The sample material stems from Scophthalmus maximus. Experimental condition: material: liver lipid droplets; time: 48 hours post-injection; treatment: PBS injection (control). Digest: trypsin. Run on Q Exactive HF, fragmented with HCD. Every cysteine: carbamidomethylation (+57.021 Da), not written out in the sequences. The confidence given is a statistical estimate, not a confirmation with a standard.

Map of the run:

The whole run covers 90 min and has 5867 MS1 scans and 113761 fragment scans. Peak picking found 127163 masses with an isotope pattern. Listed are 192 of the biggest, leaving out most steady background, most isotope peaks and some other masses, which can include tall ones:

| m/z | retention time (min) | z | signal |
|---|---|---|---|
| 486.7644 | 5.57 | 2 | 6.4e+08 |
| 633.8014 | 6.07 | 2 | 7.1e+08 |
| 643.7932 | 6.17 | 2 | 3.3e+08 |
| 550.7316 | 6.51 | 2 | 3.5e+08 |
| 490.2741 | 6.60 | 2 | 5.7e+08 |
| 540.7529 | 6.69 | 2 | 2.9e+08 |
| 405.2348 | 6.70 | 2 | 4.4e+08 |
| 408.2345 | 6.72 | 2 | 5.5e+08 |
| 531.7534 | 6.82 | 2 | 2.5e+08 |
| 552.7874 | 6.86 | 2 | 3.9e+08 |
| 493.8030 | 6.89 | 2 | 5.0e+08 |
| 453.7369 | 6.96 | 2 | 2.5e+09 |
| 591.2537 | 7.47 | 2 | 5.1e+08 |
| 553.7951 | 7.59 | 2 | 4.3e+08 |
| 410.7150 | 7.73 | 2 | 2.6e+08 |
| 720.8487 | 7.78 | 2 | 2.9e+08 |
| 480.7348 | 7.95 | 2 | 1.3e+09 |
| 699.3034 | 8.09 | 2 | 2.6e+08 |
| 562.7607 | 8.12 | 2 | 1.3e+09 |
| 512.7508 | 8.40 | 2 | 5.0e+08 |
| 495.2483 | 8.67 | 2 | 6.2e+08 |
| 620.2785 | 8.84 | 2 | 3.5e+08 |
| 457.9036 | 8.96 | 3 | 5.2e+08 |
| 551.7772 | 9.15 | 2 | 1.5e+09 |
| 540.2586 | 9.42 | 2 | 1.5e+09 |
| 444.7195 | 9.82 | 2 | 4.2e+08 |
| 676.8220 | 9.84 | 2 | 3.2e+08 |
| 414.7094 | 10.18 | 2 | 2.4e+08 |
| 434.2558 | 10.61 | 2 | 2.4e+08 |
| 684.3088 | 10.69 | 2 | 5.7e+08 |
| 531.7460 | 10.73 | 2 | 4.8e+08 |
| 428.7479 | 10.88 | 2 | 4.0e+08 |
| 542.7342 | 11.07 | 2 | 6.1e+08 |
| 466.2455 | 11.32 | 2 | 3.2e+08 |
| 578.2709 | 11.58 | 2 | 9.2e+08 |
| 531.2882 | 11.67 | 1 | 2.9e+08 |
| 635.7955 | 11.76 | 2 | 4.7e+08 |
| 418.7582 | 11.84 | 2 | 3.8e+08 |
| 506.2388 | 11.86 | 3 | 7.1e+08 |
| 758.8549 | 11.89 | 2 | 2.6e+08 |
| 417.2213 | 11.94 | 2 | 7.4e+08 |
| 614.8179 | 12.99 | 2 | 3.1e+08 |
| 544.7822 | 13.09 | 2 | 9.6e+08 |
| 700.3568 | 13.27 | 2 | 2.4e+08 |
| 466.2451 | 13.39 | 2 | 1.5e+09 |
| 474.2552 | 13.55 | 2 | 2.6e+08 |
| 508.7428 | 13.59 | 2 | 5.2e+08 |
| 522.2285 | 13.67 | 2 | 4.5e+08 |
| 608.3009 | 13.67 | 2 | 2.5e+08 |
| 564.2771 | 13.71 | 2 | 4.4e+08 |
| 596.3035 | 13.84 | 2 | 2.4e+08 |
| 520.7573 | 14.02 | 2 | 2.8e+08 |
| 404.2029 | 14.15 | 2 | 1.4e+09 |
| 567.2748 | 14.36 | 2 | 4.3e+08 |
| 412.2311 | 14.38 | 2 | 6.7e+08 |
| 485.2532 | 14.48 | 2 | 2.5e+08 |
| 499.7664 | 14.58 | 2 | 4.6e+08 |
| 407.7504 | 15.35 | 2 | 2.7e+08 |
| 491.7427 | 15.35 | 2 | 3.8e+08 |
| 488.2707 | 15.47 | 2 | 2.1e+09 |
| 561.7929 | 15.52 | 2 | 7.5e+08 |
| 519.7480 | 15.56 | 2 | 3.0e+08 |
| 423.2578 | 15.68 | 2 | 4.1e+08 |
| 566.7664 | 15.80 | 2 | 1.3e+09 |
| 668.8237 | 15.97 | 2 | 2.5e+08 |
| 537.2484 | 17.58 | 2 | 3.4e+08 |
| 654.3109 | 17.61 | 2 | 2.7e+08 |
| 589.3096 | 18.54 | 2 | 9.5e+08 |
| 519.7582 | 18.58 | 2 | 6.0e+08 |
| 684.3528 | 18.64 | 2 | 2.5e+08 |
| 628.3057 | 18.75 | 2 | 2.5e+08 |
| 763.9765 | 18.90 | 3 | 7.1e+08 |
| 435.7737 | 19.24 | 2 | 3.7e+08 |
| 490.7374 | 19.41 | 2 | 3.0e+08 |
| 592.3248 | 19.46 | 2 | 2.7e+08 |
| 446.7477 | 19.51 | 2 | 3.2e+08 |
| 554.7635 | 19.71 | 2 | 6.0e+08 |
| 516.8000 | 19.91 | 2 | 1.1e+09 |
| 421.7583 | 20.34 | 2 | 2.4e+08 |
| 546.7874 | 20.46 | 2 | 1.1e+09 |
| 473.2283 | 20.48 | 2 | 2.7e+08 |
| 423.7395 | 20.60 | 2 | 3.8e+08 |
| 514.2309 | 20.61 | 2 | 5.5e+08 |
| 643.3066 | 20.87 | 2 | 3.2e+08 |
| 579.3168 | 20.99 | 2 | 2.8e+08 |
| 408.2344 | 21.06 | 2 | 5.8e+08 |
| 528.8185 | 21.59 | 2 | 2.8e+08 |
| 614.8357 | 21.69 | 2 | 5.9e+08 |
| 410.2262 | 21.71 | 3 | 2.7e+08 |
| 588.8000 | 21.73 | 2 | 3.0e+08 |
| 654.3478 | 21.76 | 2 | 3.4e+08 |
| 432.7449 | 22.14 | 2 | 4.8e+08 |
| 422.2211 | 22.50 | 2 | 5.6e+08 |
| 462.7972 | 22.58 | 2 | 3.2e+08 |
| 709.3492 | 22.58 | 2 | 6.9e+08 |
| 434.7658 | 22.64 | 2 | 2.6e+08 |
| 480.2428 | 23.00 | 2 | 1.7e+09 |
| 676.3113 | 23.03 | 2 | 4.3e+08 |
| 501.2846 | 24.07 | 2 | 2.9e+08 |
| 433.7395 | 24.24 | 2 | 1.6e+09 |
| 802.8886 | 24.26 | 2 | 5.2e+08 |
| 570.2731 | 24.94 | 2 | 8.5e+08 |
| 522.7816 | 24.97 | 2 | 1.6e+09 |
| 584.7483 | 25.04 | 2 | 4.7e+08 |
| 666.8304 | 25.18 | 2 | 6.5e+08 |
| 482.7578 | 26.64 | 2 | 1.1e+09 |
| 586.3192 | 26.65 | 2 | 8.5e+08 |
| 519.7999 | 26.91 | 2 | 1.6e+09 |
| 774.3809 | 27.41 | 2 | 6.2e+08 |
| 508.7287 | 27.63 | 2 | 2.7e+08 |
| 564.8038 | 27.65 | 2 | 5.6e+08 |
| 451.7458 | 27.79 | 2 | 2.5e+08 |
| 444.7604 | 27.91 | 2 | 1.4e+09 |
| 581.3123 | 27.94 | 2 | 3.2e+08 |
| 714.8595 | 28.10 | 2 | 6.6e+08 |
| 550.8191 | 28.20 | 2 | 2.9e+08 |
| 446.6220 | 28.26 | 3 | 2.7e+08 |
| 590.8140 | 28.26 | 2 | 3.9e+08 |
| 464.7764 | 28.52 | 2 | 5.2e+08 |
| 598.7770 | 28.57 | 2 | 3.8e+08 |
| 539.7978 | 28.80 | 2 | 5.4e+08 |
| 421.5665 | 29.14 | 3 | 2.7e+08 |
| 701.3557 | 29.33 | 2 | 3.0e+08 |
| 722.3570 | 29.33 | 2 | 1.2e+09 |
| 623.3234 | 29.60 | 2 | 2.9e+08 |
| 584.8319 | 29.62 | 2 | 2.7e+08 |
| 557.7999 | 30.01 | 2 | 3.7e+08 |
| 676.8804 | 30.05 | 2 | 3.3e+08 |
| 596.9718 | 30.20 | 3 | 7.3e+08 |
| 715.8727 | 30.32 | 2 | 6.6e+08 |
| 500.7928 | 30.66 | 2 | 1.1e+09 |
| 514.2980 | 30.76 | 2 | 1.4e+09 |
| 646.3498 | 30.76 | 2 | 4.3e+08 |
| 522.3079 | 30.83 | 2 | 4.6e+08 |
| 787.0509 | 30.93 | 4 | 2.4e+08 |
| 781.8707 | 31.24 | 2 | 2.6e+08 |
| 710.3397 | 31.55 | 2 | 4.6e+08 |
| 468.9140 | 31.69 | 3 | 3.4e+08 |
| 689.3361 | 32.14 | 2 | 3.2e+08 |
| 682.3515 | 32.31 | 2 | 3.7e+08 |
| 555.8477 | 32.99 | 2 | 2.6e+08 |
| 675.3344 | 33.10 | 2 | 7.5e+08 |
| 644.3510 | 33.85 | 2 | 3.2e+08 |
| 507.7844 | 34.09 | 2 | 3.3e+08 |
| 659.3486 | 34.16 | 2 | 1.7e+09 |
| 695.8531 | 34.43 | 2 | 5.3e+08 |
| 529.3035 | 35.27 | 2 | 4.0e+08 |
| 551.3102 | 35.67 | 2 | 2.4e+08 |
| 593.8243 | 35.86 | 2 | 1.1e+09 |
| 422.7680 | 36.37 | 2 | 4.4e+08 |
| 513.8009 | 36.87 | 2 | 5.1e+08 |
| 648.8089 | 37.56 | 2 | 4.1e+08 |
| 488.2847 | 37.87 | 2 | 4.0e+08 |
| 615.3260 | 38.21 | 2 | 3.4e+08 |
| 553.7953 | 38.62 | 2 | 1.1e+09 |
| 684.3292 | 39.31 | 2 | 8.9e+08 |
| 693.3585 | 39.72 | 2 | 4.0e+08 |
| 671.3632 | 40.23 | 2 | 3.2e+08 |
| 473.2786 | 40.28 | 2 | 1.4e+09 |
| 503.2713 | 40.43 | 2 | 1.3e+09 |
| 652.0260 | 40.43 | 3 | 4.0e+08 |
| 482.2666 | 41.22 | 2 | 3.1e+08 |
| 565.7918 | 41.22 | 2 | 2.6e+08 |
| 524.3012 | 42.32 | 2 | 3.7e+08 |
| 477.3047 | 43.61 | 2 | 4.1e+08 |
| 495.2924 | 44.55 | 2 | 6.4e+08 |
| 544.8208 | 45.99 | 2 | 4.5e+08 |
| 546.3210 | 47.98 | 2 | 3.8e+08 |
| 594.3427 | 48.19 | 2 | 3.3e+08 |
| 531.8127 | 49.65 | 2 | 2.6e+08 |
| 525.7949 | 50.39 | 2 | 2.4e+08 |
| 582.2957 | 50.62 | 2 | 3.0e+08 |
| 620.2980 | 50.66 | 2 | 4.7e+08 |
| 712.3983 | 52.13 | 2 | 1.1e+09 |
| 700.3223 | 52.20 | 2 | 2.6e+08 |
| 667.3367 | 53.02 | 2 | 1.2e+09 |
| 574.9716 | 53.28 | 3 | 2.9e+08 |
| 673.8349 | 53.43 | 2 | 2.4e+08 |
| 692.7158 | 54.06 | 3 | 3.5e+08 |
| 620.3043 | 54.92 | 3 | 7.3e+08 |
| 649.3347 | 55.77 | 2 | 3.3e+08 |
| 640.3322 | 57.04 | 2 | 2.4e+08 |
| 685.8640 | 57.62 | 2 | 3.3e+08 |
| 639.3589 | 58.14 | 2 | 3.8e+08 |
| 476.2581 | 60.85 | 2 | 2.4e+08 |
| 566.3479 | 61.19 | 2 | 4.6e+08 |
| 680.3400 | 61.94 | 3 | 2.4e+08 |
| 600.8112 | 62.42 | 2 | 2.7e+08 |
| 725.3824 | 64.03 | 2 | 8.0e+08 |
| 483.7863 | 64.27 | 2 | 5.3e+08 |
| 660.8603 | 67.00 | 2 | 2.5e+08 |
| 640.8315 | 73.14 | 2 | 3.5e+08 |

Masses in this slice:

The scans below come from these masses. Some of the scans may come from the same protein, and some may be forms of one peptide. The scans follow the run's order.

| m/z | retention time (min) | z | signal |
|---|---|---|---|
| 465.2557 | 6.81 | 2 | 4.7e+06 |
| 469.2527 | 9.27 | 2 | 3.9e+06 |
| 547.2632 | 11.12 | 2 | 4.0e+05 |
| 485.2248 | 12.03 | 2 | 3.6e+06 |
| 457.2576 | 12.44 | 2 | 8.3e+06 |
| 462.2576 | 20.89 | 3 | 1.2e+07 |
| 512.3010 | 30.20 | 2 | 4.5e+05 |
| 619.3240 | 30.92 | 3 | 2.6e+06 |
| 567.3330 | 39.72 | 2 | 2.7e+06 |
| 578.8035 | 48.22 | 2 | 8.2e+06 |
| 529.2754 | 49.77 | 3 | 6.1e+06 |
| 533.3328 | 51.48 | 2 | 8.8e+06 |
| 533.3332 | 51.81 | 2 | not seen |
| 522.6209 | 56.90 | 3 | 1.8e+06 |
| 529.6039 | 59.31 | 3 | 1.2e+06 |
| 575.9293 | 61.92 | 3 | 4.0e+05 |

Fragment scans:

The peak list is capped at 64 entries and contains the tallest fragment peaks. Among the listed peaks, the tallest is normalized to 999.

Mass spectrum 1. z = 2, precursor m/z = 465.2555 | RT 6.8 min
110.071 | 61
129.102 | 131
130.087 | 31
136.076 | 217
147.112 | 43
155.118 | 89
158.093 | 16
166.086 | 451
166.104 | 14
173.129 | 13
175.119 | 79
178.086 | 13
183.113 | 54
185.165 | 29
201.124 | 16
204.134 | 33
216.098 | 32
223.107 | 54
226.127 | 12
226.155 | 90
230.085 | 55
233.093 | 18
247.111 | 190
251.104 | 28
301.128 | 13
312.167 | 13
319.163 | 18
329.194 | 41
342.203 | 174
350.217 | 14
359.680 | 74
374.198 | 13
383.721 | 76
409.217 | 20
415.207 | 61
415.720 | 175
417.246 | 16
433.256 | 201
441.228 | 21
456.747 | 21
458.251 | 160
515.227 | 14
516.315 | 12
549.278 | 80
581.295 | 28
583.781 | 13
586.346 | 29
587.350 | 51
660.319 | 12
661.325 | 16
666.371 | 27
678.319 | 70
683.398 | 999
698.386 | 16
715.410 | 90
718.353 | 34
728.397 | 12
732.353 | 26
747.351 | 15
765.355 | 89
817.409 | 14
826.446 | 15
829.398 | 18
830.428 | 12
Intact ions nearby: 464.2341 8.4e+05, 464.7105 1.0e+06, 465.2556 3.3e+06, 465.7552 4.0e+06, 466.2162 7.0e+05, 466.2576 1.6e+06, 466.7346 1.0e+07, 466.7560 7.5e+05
Possible identities:
* VM[+15.9949]PKPWR, probability 99%
From: Cytochrome c oxidase subunit 7B, mitochondrial (F2P81_008901, A0A2U9B7W5)
Peak identities:
158.093: y1-NH3+
175.119: y1+
183.113: b2-CH4SO+
226.155: int PK
247.111: b2+
342.203: y5++
383.721: y6-CH4SO++
415.720: y6++
433.256: precursor-CH4SO++
441.228: y3-NH3+
458.251: y3+
586.346: y4+
666.371: y5-NH3+
683.398: y5+
830.428: y6+
Likely also present: YSEGYPGR (2+, m/z 464.71): b2+ 251.104, y3+ 329.194, y5+ 549.278, y6+ 678.319, y7+ 765.355

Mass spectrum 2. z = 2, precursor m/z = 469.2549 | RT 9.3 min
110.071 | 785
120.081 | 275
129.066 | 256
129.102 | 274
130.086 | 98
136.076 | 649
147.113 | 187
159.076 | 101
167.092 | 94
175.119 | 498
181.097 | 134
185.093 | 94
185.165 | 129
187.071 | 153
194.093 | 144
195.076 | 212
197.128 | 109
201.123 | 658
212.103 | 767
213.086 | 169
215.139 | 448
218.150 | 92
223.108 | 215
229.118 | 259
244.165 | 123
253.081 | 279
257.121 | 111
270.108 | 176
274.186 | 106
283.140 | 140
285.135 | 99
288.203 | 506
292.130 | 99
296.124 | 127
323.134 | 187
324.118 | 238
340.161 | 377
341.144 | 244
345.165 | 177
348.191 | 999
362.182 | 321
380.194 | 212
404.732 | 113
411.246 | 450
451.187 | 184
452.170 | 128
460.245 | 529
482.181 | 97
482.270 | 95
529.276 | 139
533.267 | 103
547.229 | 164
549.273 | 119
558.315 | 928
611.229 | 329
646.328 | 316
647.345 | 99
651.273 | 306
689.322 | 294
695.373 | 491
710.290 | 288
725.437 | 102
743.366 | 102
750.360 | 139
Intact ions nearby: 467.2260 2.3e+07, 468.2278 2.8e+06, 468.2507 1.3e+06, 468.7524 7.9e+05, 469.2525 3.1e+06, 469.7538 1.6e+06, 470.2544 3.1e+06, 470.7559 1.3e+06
Possible identities:
* EIHFHVR, probability 99%
From: Putative lysocardiolipin acyltransferase 1 (SMAX5B_021938, A0A2U9CKL1)
Peak identities:
110.071: imm H
120.081: imm F
175.119: y1+
215.139: a2+
274.186: y2+
348.191: y5++
362.182: b3-H2O+
380.194: b3+
404.732: y6++
411.246: y3+
460.245: precursor-H2O++
558.315: y4+
695.373: y5+

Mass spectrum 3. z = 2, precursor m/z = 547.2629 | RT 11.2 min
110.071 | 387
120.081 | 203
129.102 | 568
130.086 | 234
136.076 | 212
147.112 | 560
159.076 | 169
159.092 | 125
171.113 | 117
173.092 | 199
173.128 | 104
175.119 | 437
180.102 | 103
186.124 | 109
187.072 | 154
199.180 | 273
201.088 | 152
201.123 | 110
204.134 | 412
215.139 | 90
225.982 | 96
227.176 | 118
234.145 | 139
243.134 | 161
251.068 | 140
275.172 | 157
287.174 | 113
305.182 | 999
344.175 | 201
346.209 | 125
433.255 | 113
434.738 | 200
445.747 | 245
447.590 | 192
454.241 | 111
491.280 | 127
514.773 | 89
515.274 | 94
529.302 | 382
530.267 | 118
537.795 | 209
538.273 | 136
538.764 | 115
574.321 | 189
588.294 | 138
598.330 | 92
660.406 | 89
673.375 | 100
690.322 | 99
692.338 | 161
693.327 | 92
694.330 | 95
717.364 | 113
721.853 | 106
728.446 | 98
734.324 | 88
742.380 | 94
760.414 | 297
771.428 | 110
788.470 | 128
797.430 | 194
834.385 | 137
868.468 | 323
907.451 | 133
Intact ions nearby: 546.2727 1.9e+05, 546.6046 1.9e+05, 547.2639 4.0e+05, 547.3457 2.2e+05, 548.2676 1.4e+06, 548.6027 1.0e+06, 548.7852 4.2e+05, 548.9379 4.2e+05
Possible identities:
* GEM[+15.9949]SVDLAGAK, probability 99%
From: asparaginase (F2P81_003556, A0A6A4TIT0)
Peak identities:
129.102: y1-H2O+
130.086: y1-NH3+
147.112: y1+
159.076: a2+
187.072: b2+
201.123: y2-NH3+
275.172: y3+
346.209: y4+
574.321: y6+
673.375: y7+
760.414: y8+
907.451: y9+

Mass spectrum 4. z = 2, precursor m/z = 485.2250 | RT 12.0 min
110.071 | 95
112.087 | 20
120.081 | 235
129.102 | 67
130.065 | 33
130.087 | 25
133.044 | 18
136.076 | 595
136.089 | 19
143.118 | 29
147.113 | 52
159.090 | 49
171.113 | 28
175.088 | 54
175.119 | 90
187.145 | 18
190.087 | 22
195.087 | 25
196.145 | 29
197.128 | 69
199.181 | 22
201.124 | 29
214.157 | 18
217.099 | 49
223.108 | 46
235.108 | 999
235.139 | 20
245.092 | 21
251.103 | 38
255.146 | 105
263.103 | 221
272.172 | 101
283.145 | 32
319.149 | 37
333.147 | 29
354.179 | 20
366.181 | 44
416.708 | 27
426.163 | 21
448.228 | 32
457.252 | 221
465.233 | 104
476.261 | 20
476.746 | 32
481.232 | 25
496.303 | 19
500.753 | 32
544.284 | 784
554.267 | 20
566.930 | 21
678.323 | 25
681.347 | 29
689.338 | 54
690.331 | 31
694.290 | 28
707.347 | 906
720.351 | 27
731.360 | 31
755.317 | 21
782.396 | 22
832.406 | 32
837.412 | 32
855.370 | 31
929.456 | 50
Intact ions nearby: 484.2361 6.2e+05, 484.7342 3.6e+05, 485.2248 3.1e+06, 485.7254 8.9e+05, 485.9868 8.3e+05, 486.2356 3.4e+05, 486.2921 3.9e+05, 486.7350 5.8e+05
Possible identities:
* DFYSGQPR, probability 99%
From: Putative lysocardiolipin acyltransferase 1 (SMAX5B_021938, A0A2U9CKL1)
Peak identities:
112.087: imm R-NH3
120.081: imm F
136.076: imm Y
175.119: y1+
223.108: int YS-CO
235.108: a2+
245.092: b2-H2O+
251.103: int YS
255.146: y2-NH3+
263.103: b2+
272.172: y2+
354.179: y6++
426.163: b3+
457.252: y4+
544.284: y5+
689.338: y6-H2O+
707.347: y6+

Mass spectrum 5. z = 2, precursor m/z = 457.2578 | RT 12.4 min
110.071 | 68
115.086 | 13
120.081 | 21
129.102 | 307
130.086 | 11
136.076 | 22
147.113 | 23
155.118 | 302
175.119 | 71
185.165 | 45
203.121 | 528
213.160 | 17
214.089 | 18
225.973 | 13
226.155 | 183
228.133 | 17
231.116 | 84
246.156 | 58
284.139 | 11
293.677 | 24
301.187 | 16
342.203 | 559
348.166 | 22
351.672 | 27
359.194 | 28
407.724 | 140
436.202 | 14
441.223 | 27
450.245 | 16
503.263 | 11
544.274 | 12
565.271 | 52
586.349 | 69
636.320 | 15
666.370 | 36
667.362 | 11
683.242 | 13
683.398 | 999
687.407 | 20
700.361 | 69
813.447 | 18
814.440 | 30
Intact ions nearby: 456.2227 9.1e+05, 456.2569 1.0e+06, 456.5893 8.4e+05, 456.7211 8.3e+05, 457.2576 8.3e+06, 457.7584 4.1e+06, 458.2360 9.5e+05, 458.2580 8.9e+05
Against scan 1, this peptide measures about 16.00 Da lighter. Shared peaks include scan 1's y1+, y4+, y5+ and y5++. Shifted by that mass, divided by the ion's charge: scan 1's b2+ to 231.116, y6+ to 814.440, y6++ to 407.724.
Possible identities:
* VMPKPWR, probability 90%
From: Cytochrome c oxidase subunit 7B, mitochondrial (F2P81_008901, A0A2U9B7W5)
Peak identities:
175.119: y1+
203.121: a2+
226.155: int PK
231.116: b2+
284.139: int PW
293.677: y4++
342.203: y5++
407.724: y6++
441.223: y3-NH3+
586.349: y4+
666.370: y5-NH3+
683.398: y5+
814.440: y6+

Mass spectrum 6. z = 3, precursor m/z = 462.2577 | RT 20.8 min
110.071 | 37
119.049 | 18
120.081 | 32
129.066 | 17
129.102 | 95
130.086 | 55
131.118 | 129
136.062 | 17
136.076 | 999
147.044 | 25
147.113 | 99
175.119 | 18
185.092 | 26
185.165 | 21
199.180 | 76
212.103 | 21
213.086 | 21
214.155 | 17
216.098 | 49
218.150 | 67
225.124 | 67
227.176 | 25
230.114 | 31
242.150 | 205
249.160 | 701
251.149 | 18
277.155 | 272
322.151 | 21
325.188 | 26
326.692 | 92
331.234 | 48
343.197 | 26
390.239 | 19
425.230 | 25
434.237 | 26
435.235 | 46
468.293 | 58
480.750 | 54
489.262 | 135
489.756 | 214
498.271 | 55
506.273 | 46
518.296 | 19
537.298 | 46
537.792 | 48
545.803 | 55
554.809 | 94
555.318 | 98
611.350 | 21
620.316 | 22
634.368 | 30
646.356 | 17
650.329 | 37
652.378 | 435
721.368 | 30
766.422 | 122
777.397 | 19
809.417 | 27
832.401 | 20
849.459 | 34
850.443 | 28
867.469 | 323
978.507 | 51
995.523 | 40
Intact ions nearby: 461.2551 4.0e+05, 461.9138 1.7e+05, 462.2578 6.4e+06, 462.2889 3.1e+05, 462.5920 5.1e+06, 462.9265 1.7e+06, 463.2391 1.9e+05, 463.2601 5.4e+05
Possible identities: unidentified

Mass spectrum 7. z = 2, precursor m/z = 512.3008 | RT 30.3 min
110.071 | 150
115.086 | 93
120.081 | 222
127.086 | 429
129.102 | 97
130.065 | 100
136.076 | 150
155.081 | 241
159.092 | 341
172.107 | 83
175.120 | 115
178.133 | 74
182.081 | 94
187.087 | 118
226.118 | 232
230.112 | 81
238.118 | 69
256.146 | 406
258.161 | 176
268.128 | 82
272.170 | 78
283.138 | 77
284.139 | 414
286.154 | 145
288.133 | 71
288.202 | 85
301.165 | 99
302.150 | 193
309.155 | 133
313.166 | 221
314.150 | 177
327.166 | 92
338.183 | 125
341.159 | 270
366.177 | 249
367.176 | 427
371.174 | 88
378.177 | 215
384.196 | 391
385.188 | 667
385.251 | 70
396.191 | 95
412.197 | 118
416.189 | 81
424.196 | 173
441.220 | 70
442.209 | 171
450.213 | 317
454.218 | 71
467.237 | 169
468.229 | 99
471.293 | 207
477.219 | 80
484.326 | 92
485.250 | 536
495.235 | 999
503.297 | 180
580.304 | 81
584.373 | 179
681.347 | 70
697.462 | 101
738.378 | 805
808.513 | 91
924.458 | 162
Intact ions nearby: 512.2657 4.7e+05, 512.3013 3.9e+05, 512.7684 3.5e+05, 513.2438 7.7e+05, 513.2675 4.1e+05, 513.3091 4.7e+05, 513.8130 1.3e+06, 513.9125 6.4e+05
Possible identities:
* QSGPGLVLPR, probability 90%
From: Adapter molecule crk (crk, A0A2U9B3I3)
Peak identities:
175.120: y1+
272.170: y2+
385.251: y3+
484.326: y4+
503.297: precursor-H2O++
808.513: y8+

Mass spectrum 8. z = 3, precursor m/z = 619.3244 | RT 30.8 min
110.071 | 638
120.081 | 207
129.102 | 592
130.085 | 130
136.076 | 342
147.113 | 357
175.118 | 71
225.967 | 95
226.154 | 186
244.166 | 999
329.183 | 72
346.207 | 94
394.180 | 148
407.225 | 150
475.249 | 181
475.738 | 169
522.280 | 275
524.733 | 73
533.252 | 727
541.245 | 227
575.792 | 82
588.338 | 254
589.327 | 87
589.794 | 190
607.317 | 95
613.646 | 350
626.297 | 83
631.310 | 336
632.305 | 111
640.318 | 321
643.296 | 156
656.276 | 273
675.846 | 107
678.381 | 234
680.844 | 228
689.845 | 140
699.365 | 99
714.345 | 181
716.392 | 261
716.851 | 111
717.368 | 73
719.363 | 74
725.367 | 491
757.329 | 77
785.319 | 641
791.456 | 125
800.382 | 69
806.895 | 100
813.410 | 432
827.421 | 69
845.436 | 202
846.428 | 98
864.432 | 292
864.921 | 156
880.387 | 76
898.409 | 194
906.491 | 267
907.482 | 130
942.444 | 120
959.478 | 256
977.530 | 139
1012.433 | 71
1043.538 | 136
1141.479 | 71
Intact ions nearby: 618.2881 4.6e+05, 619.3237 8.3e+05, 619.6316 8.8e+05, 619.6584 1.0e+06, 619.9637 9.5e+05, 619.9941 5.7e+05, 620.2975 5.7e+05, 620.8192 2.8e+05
Possible identities:
* KGDNLDAVHDITVAYPK, probability 99%
From: Putative lysocardiolipin acyltransferase 1 (SMAX5B_021938, A0A2U9CKL1)
Peak identities:
110.071: imm H
129.102: y1-H2O+
130.085: y1-NH3+
136.076: imm Y
147.113: y1+
226.154: y2-H2O+
244.166: y2+
407.225: y3+
475.738: b9++
522.280: y9++
524.733: b10-NH3++
533.252: b10++
589.794: b11++
613.646: precursor-NH3+++
631.310: b12-H2O++
640.318: b12++
643.296: b6+
678.381: y6+
680.844: b13-H2O++
689.845: b13++
714.345: b7+
716.851: b14-NH3++
725.367: b14++
791.456: y7+
806.895: b15++
813.410: b8+
827.421: y15-NH3++
846.428: b16-H2O++
864.432: y16++
906.491: y8+
1043.538: y9+

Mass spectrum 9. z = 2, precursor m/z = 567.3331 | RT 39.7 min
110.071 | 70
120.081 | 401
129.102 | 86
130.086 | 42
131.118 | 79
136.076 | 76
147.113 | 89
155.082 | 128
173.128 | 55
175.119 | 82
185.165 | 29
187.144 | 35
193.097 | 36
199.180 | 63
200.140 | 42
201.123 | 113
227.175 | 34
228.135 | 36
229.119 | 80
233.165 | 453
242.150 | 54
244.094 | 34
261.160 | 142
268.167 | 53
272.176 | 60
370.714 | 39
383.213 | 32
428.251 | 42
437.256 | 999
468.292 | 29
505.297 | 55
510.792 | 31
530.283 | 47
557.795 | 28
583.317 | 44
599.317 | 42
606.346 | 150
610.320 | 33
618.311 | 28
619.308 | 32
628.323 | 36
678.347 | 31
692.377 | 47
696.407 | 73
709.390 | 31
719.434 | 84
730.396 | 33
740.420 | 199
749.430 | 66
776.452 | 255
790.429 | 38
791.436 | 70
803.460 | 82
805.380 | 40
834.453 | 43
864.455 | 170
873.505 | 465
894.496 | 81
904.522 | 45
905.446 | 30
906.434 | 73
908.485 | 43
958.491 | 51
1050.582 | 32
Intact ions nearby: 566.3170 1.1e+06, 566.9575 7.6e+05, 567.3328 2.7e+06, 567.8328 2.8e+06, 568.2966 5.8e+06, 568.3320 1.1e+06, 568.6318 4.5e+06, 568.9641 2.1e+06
Possible identities:
* LFPGITSATVK, probability 99%
From: asparaginase (F2P81_003556, A0A6A4TIT0)
Peak identities:
120.081: imm F
129.102: y1-H2O+
130.086: y1-NH3+
147.113: y1+
155.082: int PG
173.128: int TV-CO
201.123: int TV
233.165: a2+
261.160: b2+
268.167: int PGI
428.251: y9-H2O++
437.256: y9++
505.297: y5+
510.792: y10++
606.346: y6+
719.434: y7+
776.452: y8+
873.505: y9+
Likely also present: LQSIM[+15.9949]GVAM[+15.9949]PLFHAR (3+, m/z 568.30): y1+ 175.119, b2+ 242.150, y3+ 383.213, y4+ 530.283, y6+ 740.420, y8+ 958.491

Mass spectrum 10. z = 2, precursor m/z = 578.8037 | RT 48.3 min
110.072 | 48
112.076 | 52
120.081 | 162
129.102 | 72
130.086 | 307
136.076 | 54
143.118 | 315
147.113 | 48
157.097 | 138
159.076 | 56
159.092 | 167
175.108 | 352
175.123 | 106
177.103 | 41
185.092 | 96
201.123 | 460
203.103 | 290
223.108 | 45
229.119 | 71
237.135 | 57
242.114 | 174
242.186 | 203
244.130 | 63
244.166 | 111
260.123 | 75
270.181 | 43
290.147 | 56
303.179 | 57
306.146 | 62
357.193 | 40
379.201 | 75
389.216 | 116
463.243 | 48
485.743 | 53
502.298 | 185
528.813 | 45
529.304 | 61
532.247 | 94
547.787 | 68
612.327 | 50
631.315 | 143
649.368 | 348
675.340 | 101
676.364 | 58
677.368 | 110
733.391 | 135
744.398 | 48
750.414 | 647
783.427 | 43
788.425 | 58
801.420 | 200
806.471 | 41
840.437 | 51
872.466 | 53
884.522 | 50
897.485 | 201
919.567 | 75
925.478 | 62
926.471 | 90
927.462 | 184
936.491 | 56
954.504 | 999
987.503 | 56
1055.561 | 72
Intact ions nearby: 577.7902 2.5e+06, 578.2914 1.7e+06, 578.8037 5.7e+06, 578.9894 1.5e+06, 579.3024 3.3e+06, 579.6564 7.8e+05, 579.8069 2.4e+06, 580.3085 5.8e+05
Possible identities:
* TTGFTFIVDR, probability 99%
From: Putative lysocardiolipin acyltransferase 1 (SMAX5B_021938, A0A2U9CKL1)
Peak identities:
120.081: imm F
159.076: int TG
175.108: a2+
185.092: b2-H2O+
203.103: b2+
242.114: b3-H2O+
260.123: b3+
290.147: y2+
306.146: int TGF
389.216: y3+
502.298: y4+
649.368: y5+
733.391: y6-NH3+
750.414: y6+
897.485: y7+
936.491: y8-H2O+
954.504: y8+
1055.561: y9+

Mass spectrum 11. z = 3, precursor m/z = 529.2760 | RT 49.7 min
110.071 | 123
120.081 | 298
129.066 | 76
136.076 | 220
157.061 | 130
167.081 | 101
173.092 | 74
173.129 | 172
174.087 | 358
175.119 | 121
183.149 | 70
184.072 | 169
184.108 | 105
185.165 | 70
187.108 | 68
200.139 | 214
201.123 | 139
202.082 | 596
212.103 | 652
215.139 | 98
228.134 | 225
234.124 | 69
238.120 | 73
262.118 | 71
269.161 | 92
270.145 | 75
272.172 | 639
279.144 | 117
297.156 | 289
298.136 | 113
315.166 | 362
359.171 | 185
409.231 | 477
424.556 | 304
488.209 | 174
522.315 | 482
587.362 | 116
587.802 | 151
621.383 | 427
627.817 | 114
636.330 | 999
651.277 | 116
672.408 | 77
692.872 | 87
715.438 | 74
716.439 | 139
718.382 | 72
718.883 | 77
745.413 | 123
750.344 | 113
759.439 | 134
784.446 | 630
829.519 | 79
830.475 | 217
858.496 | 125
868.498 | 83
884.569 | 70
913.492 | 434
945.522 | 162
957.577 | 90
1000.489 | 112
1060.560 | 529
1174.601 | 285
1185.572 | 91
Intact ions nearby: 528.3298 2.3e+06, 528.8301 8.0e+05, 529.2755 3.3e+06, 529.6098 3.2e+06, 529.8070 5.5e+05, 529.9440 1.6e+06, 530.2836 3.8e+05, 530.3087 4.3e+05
Possible identities:
* NSLPNFEYVLHPR, probability 99%
From: Putative lysocardiolipin acyltransferase 1 (SMAX5B_021938, A0A2U9CKL1)
Peak identities:
110.071: imm H
120.081: imm F
136.076: imm Y
173.129: int SL-CO
174.087: a2+
175.119: y1+
184.072: b2-H2O+
184.108: int PN-CO
201.123: int SL
202.082: b2+
212.103: int PN
234.124: int NF-CO
262.118: int NF
272.172: y2+
297.156: b3-H2O+
298.136: b3-NH3+
315.166: b3+
359.171: int PNF
409.231: y3+
424.556: y10+++
522.315: y4+
587.802: y9++
621.383: y5+
627.817: y10-NH3++
636.330: y10++
651.277: int PNFEY
692.872: y11++
750.344: int PNFEYV
784.446: y6+
913.492: y7+
1060.560: y8+
1174.601: y9+

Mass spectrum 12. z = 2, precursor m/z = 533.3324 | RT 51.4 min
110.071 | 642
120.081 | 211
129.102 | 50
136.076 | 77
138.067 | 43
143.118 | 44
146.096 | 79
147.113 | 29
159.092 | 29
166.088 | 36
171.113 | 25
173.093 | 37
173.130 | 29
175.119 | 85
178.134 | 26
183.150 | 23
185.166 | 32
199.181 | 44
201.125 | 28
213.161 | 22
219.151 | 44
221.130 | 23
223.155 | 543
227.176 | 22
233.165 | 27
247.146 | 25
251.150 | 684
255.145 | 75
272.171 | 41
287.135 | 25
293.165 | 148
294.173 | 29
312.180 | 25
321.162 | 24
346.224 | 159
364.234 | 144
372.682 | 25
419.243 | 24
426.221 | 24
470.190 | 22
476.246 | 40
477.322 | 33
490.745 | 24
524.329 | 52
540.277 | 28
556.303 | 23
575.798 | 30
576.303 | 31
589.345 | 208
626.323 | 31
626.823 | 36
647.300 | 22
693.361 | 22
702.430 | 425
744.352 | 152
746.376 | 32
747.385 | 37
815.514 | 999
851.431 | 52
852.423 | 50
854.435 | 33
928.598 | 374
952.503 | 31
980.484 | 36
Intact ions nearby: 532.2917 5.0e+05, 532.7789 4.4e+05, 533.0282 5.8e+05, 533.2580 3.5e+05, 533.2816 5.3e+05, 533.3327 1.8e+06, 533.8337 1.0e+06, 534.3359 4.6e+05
Possible identities:
* HLILGLFPR, probability 99%
From: Putative lysocardiolipin acyltransferase 1 (SMAX5B_021938, A0A2U9CKL1)
Peak identities:
110.071: imm H
120.081: imm F
143.118: int LG-CO
171.113: int LG
175.119: y1+
199.181: int LI-CO
223.155: a2+
227.176: int LI
251.150: b2+
255.145: y2-NH3+
272.171: y2+
346.224: b3-H2O+
364.234: b3+
419.243: y3+
477.322: b4+
524.329: precursor-H2O++
589.345: y5+
702.430: y6+
815.514: y7+
928.598: y8+

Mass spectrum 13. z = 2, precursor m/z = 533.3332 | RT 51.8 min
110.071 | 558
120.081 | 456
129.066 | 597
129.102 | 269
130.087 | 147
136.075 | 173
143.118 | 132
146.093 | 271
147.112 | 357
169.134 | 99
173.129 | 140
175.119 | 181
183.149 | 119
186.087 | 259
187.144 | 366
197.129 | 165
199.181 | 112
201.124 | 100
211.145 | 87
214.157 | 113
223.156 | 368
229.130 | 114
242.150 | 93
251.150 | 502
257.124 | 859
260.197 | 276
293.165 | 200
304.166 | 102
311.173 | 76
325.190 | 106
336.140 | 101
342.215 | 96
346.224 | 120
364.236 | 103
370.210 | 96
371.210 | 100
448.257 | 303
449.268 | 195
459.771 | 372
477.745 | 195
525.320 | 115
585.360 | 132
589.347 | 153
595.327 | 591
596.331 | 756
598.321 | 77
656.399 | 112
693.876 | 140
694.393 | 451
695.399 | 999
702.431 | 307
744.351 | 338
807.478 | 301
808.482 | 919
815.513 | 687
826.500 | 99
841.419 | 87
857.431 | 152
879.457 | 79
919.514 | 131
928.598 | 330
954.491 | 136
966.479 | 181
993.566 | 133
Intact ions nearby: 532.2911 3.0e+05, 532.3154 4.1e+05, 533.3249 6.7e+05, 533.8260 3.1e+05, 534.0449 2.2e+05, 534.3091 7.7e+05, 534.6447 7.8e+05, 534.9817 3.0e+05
The same precursor as scan 12 and at about the same time. The peaks in common include that scan's b2+, b3+, y1+, y5+, y6+, y7+ and y8+.
Possible identities:
* HLILGLFPR, probability 99%
From: Putative lysocardiolipin acyltransferase 1 (SMAX5B_021938, A0A2U9CKL1)
Peak identities:
110.071: imm H
120.081: imm F
175.119: y1+
223.156: a2+
251.150: b2+
346.224: b3-H2O+
364.236: b3+
589.347: y5+
702.431: y6+
815.513: y7+
928.598: y8+

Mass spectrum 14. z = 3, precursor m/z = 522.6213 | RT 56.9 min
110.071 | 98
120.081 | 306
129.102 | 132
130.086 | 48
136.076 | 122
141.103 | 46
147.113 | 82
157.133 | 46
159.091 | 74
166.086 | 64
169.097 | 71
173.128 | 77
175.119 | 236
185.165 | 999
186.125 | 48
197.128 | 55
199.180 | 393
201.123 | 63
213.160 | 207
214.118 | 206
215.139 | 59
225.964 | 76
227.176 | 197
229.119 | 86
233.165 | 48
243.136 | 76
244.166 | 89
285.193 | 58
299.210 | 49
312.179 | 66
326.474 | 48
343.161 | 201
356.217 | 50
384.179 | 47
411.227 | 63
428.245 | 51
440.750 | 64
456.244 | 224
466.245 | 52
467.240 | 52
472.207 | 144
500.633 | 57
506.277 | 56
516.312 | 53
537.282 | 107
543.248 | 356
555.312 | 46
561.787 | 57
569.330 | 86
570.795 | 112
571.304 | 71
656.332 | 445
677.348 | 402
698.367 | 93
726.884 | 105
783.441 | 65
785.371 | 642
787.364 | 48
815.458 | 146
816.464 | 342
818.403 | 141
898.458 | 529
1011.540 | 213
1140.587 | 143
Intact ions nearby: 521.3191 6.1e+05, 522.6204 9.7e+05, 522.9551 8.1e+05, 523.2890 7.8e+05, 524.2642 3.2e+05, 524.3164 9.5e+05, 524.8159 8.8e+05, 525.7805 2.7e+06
Possible identities:
* LVGGVELLELACHR, probability 99%
From: Putative lysocardiolipin acyltransferase 1 (SMAX5B_021938, A0A2U9CKL1)
Peak identities:
110.071: imm H
175.119: y1+
185.165: a2+
199.180: int LL-CO
201.123: int VE-CO
213.160: b2+
214.118: int VGG
215.139: int EL-CO
227.176: int LL
229.119: int VE
243.136: int EL
312.179: y2+
343.161: int GGVE
356.217: int ELL
384.179: y6-H2O++
472.207: y3+
506.277: y8++
543.248: y4+
555.312: b6+
561.787: y9-H2O++
570.795: y9++
656.332: y5+
677.348: y12++
726.884: y13++
785.371: y6+
898.458: y7+
1011.540: y8+
1140.587: y9+

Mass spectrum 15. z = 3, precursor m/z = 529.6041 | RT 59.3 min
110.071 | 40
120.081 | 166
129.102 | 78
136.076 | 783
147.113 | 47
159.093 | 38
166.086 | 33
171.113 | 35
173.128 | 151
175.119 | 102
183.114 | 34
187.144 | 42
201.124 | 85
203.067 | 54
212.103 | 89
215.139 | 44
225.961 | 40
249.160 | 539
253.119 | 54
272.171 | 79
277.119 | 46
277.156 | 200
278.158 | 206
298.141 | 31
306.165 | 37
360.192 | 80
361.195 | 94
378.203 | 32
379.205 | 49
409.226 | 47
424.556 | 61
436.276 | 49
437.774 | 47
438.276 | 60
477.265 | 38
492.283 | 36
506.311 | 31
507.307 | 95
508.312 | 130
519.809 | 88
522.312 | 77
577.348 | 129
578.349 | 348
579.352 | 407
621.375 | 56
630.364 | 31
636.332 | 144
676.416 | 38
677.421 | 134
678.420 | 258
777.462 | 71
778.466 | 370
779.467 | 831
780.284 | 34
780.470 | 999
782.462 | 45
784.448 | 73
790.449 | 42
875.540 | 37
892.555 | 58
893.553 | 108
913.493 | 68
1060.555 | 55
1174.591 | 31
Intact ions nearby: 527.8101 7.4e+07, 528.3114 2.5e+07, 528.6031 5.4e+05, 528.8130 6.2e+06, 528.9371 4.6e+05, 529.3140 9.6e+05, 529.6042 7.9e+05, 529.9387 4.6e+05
Compared with scan 11, this peptide measures about 0.98 Da heavier. Shared peaks include scan 11's y4+, y5+, y6+, y7+, y8+, y9+, y10++ and y10+++. Moved by the same mass: scan 11's b2+ to 203.067.
Possible identities:
* N[+0.9840]SLPNFEYVLHPR, probability 90%
From: Putative lysocardiolipin acyltransferase 1 (SMAX5B_021938, A0A2U9CKL1)
Peak identities:
110.071: imm H
120.081: imm F
136.076: imm Y
175.119: y1+
203.067: b2+
272.171: y2+
298.141: b3-H2O+
409.226: y3+
424.556: y10+++
522.312: y4+
621.375: y5+
636.332: y10++
784.448: y6+
913.493: y7+
1060.555: y8+
1174.591: y9+

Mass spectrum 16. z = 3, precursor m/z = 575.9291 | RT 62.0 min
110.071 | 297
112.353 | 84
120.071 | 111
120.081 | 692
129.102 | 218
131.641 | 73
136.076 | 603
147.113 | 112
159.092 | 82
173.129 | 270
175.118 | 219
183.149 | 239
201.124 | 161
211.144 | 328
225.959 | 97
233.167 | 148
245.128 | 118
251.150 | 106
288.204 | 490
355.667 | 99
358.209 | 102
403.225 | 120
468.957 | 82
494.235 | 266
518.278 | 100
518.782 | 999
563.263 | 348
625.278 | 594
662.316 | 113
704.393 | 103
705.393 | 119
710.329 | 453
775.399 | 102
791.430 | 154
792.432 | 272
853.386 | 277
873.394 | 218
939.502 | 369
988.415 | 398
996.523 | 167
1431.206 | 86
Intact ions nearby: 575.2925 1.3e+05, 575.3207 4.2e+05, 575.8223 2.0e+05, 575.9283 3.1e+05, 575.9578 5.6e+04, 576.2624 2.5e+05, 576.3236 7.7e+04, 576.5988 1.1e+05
Possible identities:
* HLENMLDYFCDIR, probability 99%
From: Putative lysocardiolipin acyltransferase 1 (SMAX5B_021938, A0A2U9CKL1)
Peak identities:
110.071: imm H
120.081: imm F
136.076: imm Y
175.118: y1+
251.150: b2+
288.204: y2+
355.667: y5++
403.225: y3+
494.235: b4+
563.263: y4+
625.278: b5+
710.329: y5+
853.386: b7+
873.394: y6+
988.415: y7+

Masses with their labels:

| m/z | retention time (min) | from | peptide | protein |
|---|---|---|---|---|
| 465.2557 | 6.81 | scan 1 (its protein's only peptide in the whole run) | VM[+15.9949]PKPWR | Cytochrome c oxidase subunit 7B, mitochondrial (A0A2U9B7W5) (rests on one peptide) |
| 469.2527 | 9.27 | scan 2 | EIHFHVR | Putative lysocardiolipin acyltransferase 1 (A0A2U9CKL1) |
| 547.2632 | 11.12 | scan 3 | GEM[+15.9949]SVDLAGAK | asparaginase (A0A6A4TIT0) |
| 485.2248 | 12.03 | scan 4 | DFYSGQPR | Putative lysocardiolipin acyltransferase 1 (A0A2U9CKL1) |
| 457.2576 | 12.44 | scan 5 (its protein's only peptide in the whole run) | VMPKPWR | Cytochrome c oxidase subunit 7B, mitochondrial (A0A2U9B7W5) (rests on one peptide) |
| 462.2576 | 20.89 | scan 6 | unknown | - |
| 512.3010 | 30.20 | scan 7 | QSGPGLVLPR | crk |
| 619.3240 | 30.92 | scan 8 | KGDNLDAVHDITVAYPK | Putative lysocardiolipin acyltransferase 1 (A0A2U9CKL1) |
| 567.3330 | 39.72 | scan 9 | LFPGITSATVK | asparaginase (A0A6A4TIT0) |
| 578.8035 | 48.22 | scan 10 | TTGFTFIVDR | Putative lysocardiolipin acyltransferase 1 (A0A2U9CKL1) |
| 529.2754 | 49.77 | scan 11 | NSLPNFEYVLHPR | Putative lysocardiolipin acyltransferase 1 (A0A2U9CKL1) |
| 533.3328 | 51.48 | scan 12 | HLILGLFPR | Putative lysocardiolipin acyltransferase 1 (A0A2U9CKL1) |
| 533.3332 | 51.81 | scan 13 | HLILGLFPR | Putative lysocardiolipin acyltransferase 1 (A0A2U9CKL1) |
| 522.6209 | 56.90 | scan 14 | LVGGVELLELACHR | Putative lysocardiolipin acyltransferase 1 (A0A2U9CKL1) |
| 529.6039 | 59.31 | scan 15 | N[+0.9840]SLPNFEYVLHPR | Putative lysocardiolipin acyltransferase 1 (A0A2U9CKL1) |
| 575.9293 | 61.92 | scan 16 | HLENMLDYFCDIR | Putative lysocardiolipin acyltransferase 1 (A0A2U9CKL1) |

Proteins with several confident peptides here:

- Scans 2, 4, 8, 10, 11, 12, 13, 14, 15 and 16: 8 peptides of Putative lysocardiolipin acyltransferase 1 (SMAX5B_021938, A0A2U9CKL1). These scans cover residues 338-350, 379-401, 404-420, 428-443, 473-480 and 544-557 of its 578 residues.
- Scans 3 and 9: 2 peptides of asparaginase (F2P81_003556, A0A6A4TIT0). These scans cover residues 304-314 and 420-430 of its 719 residues.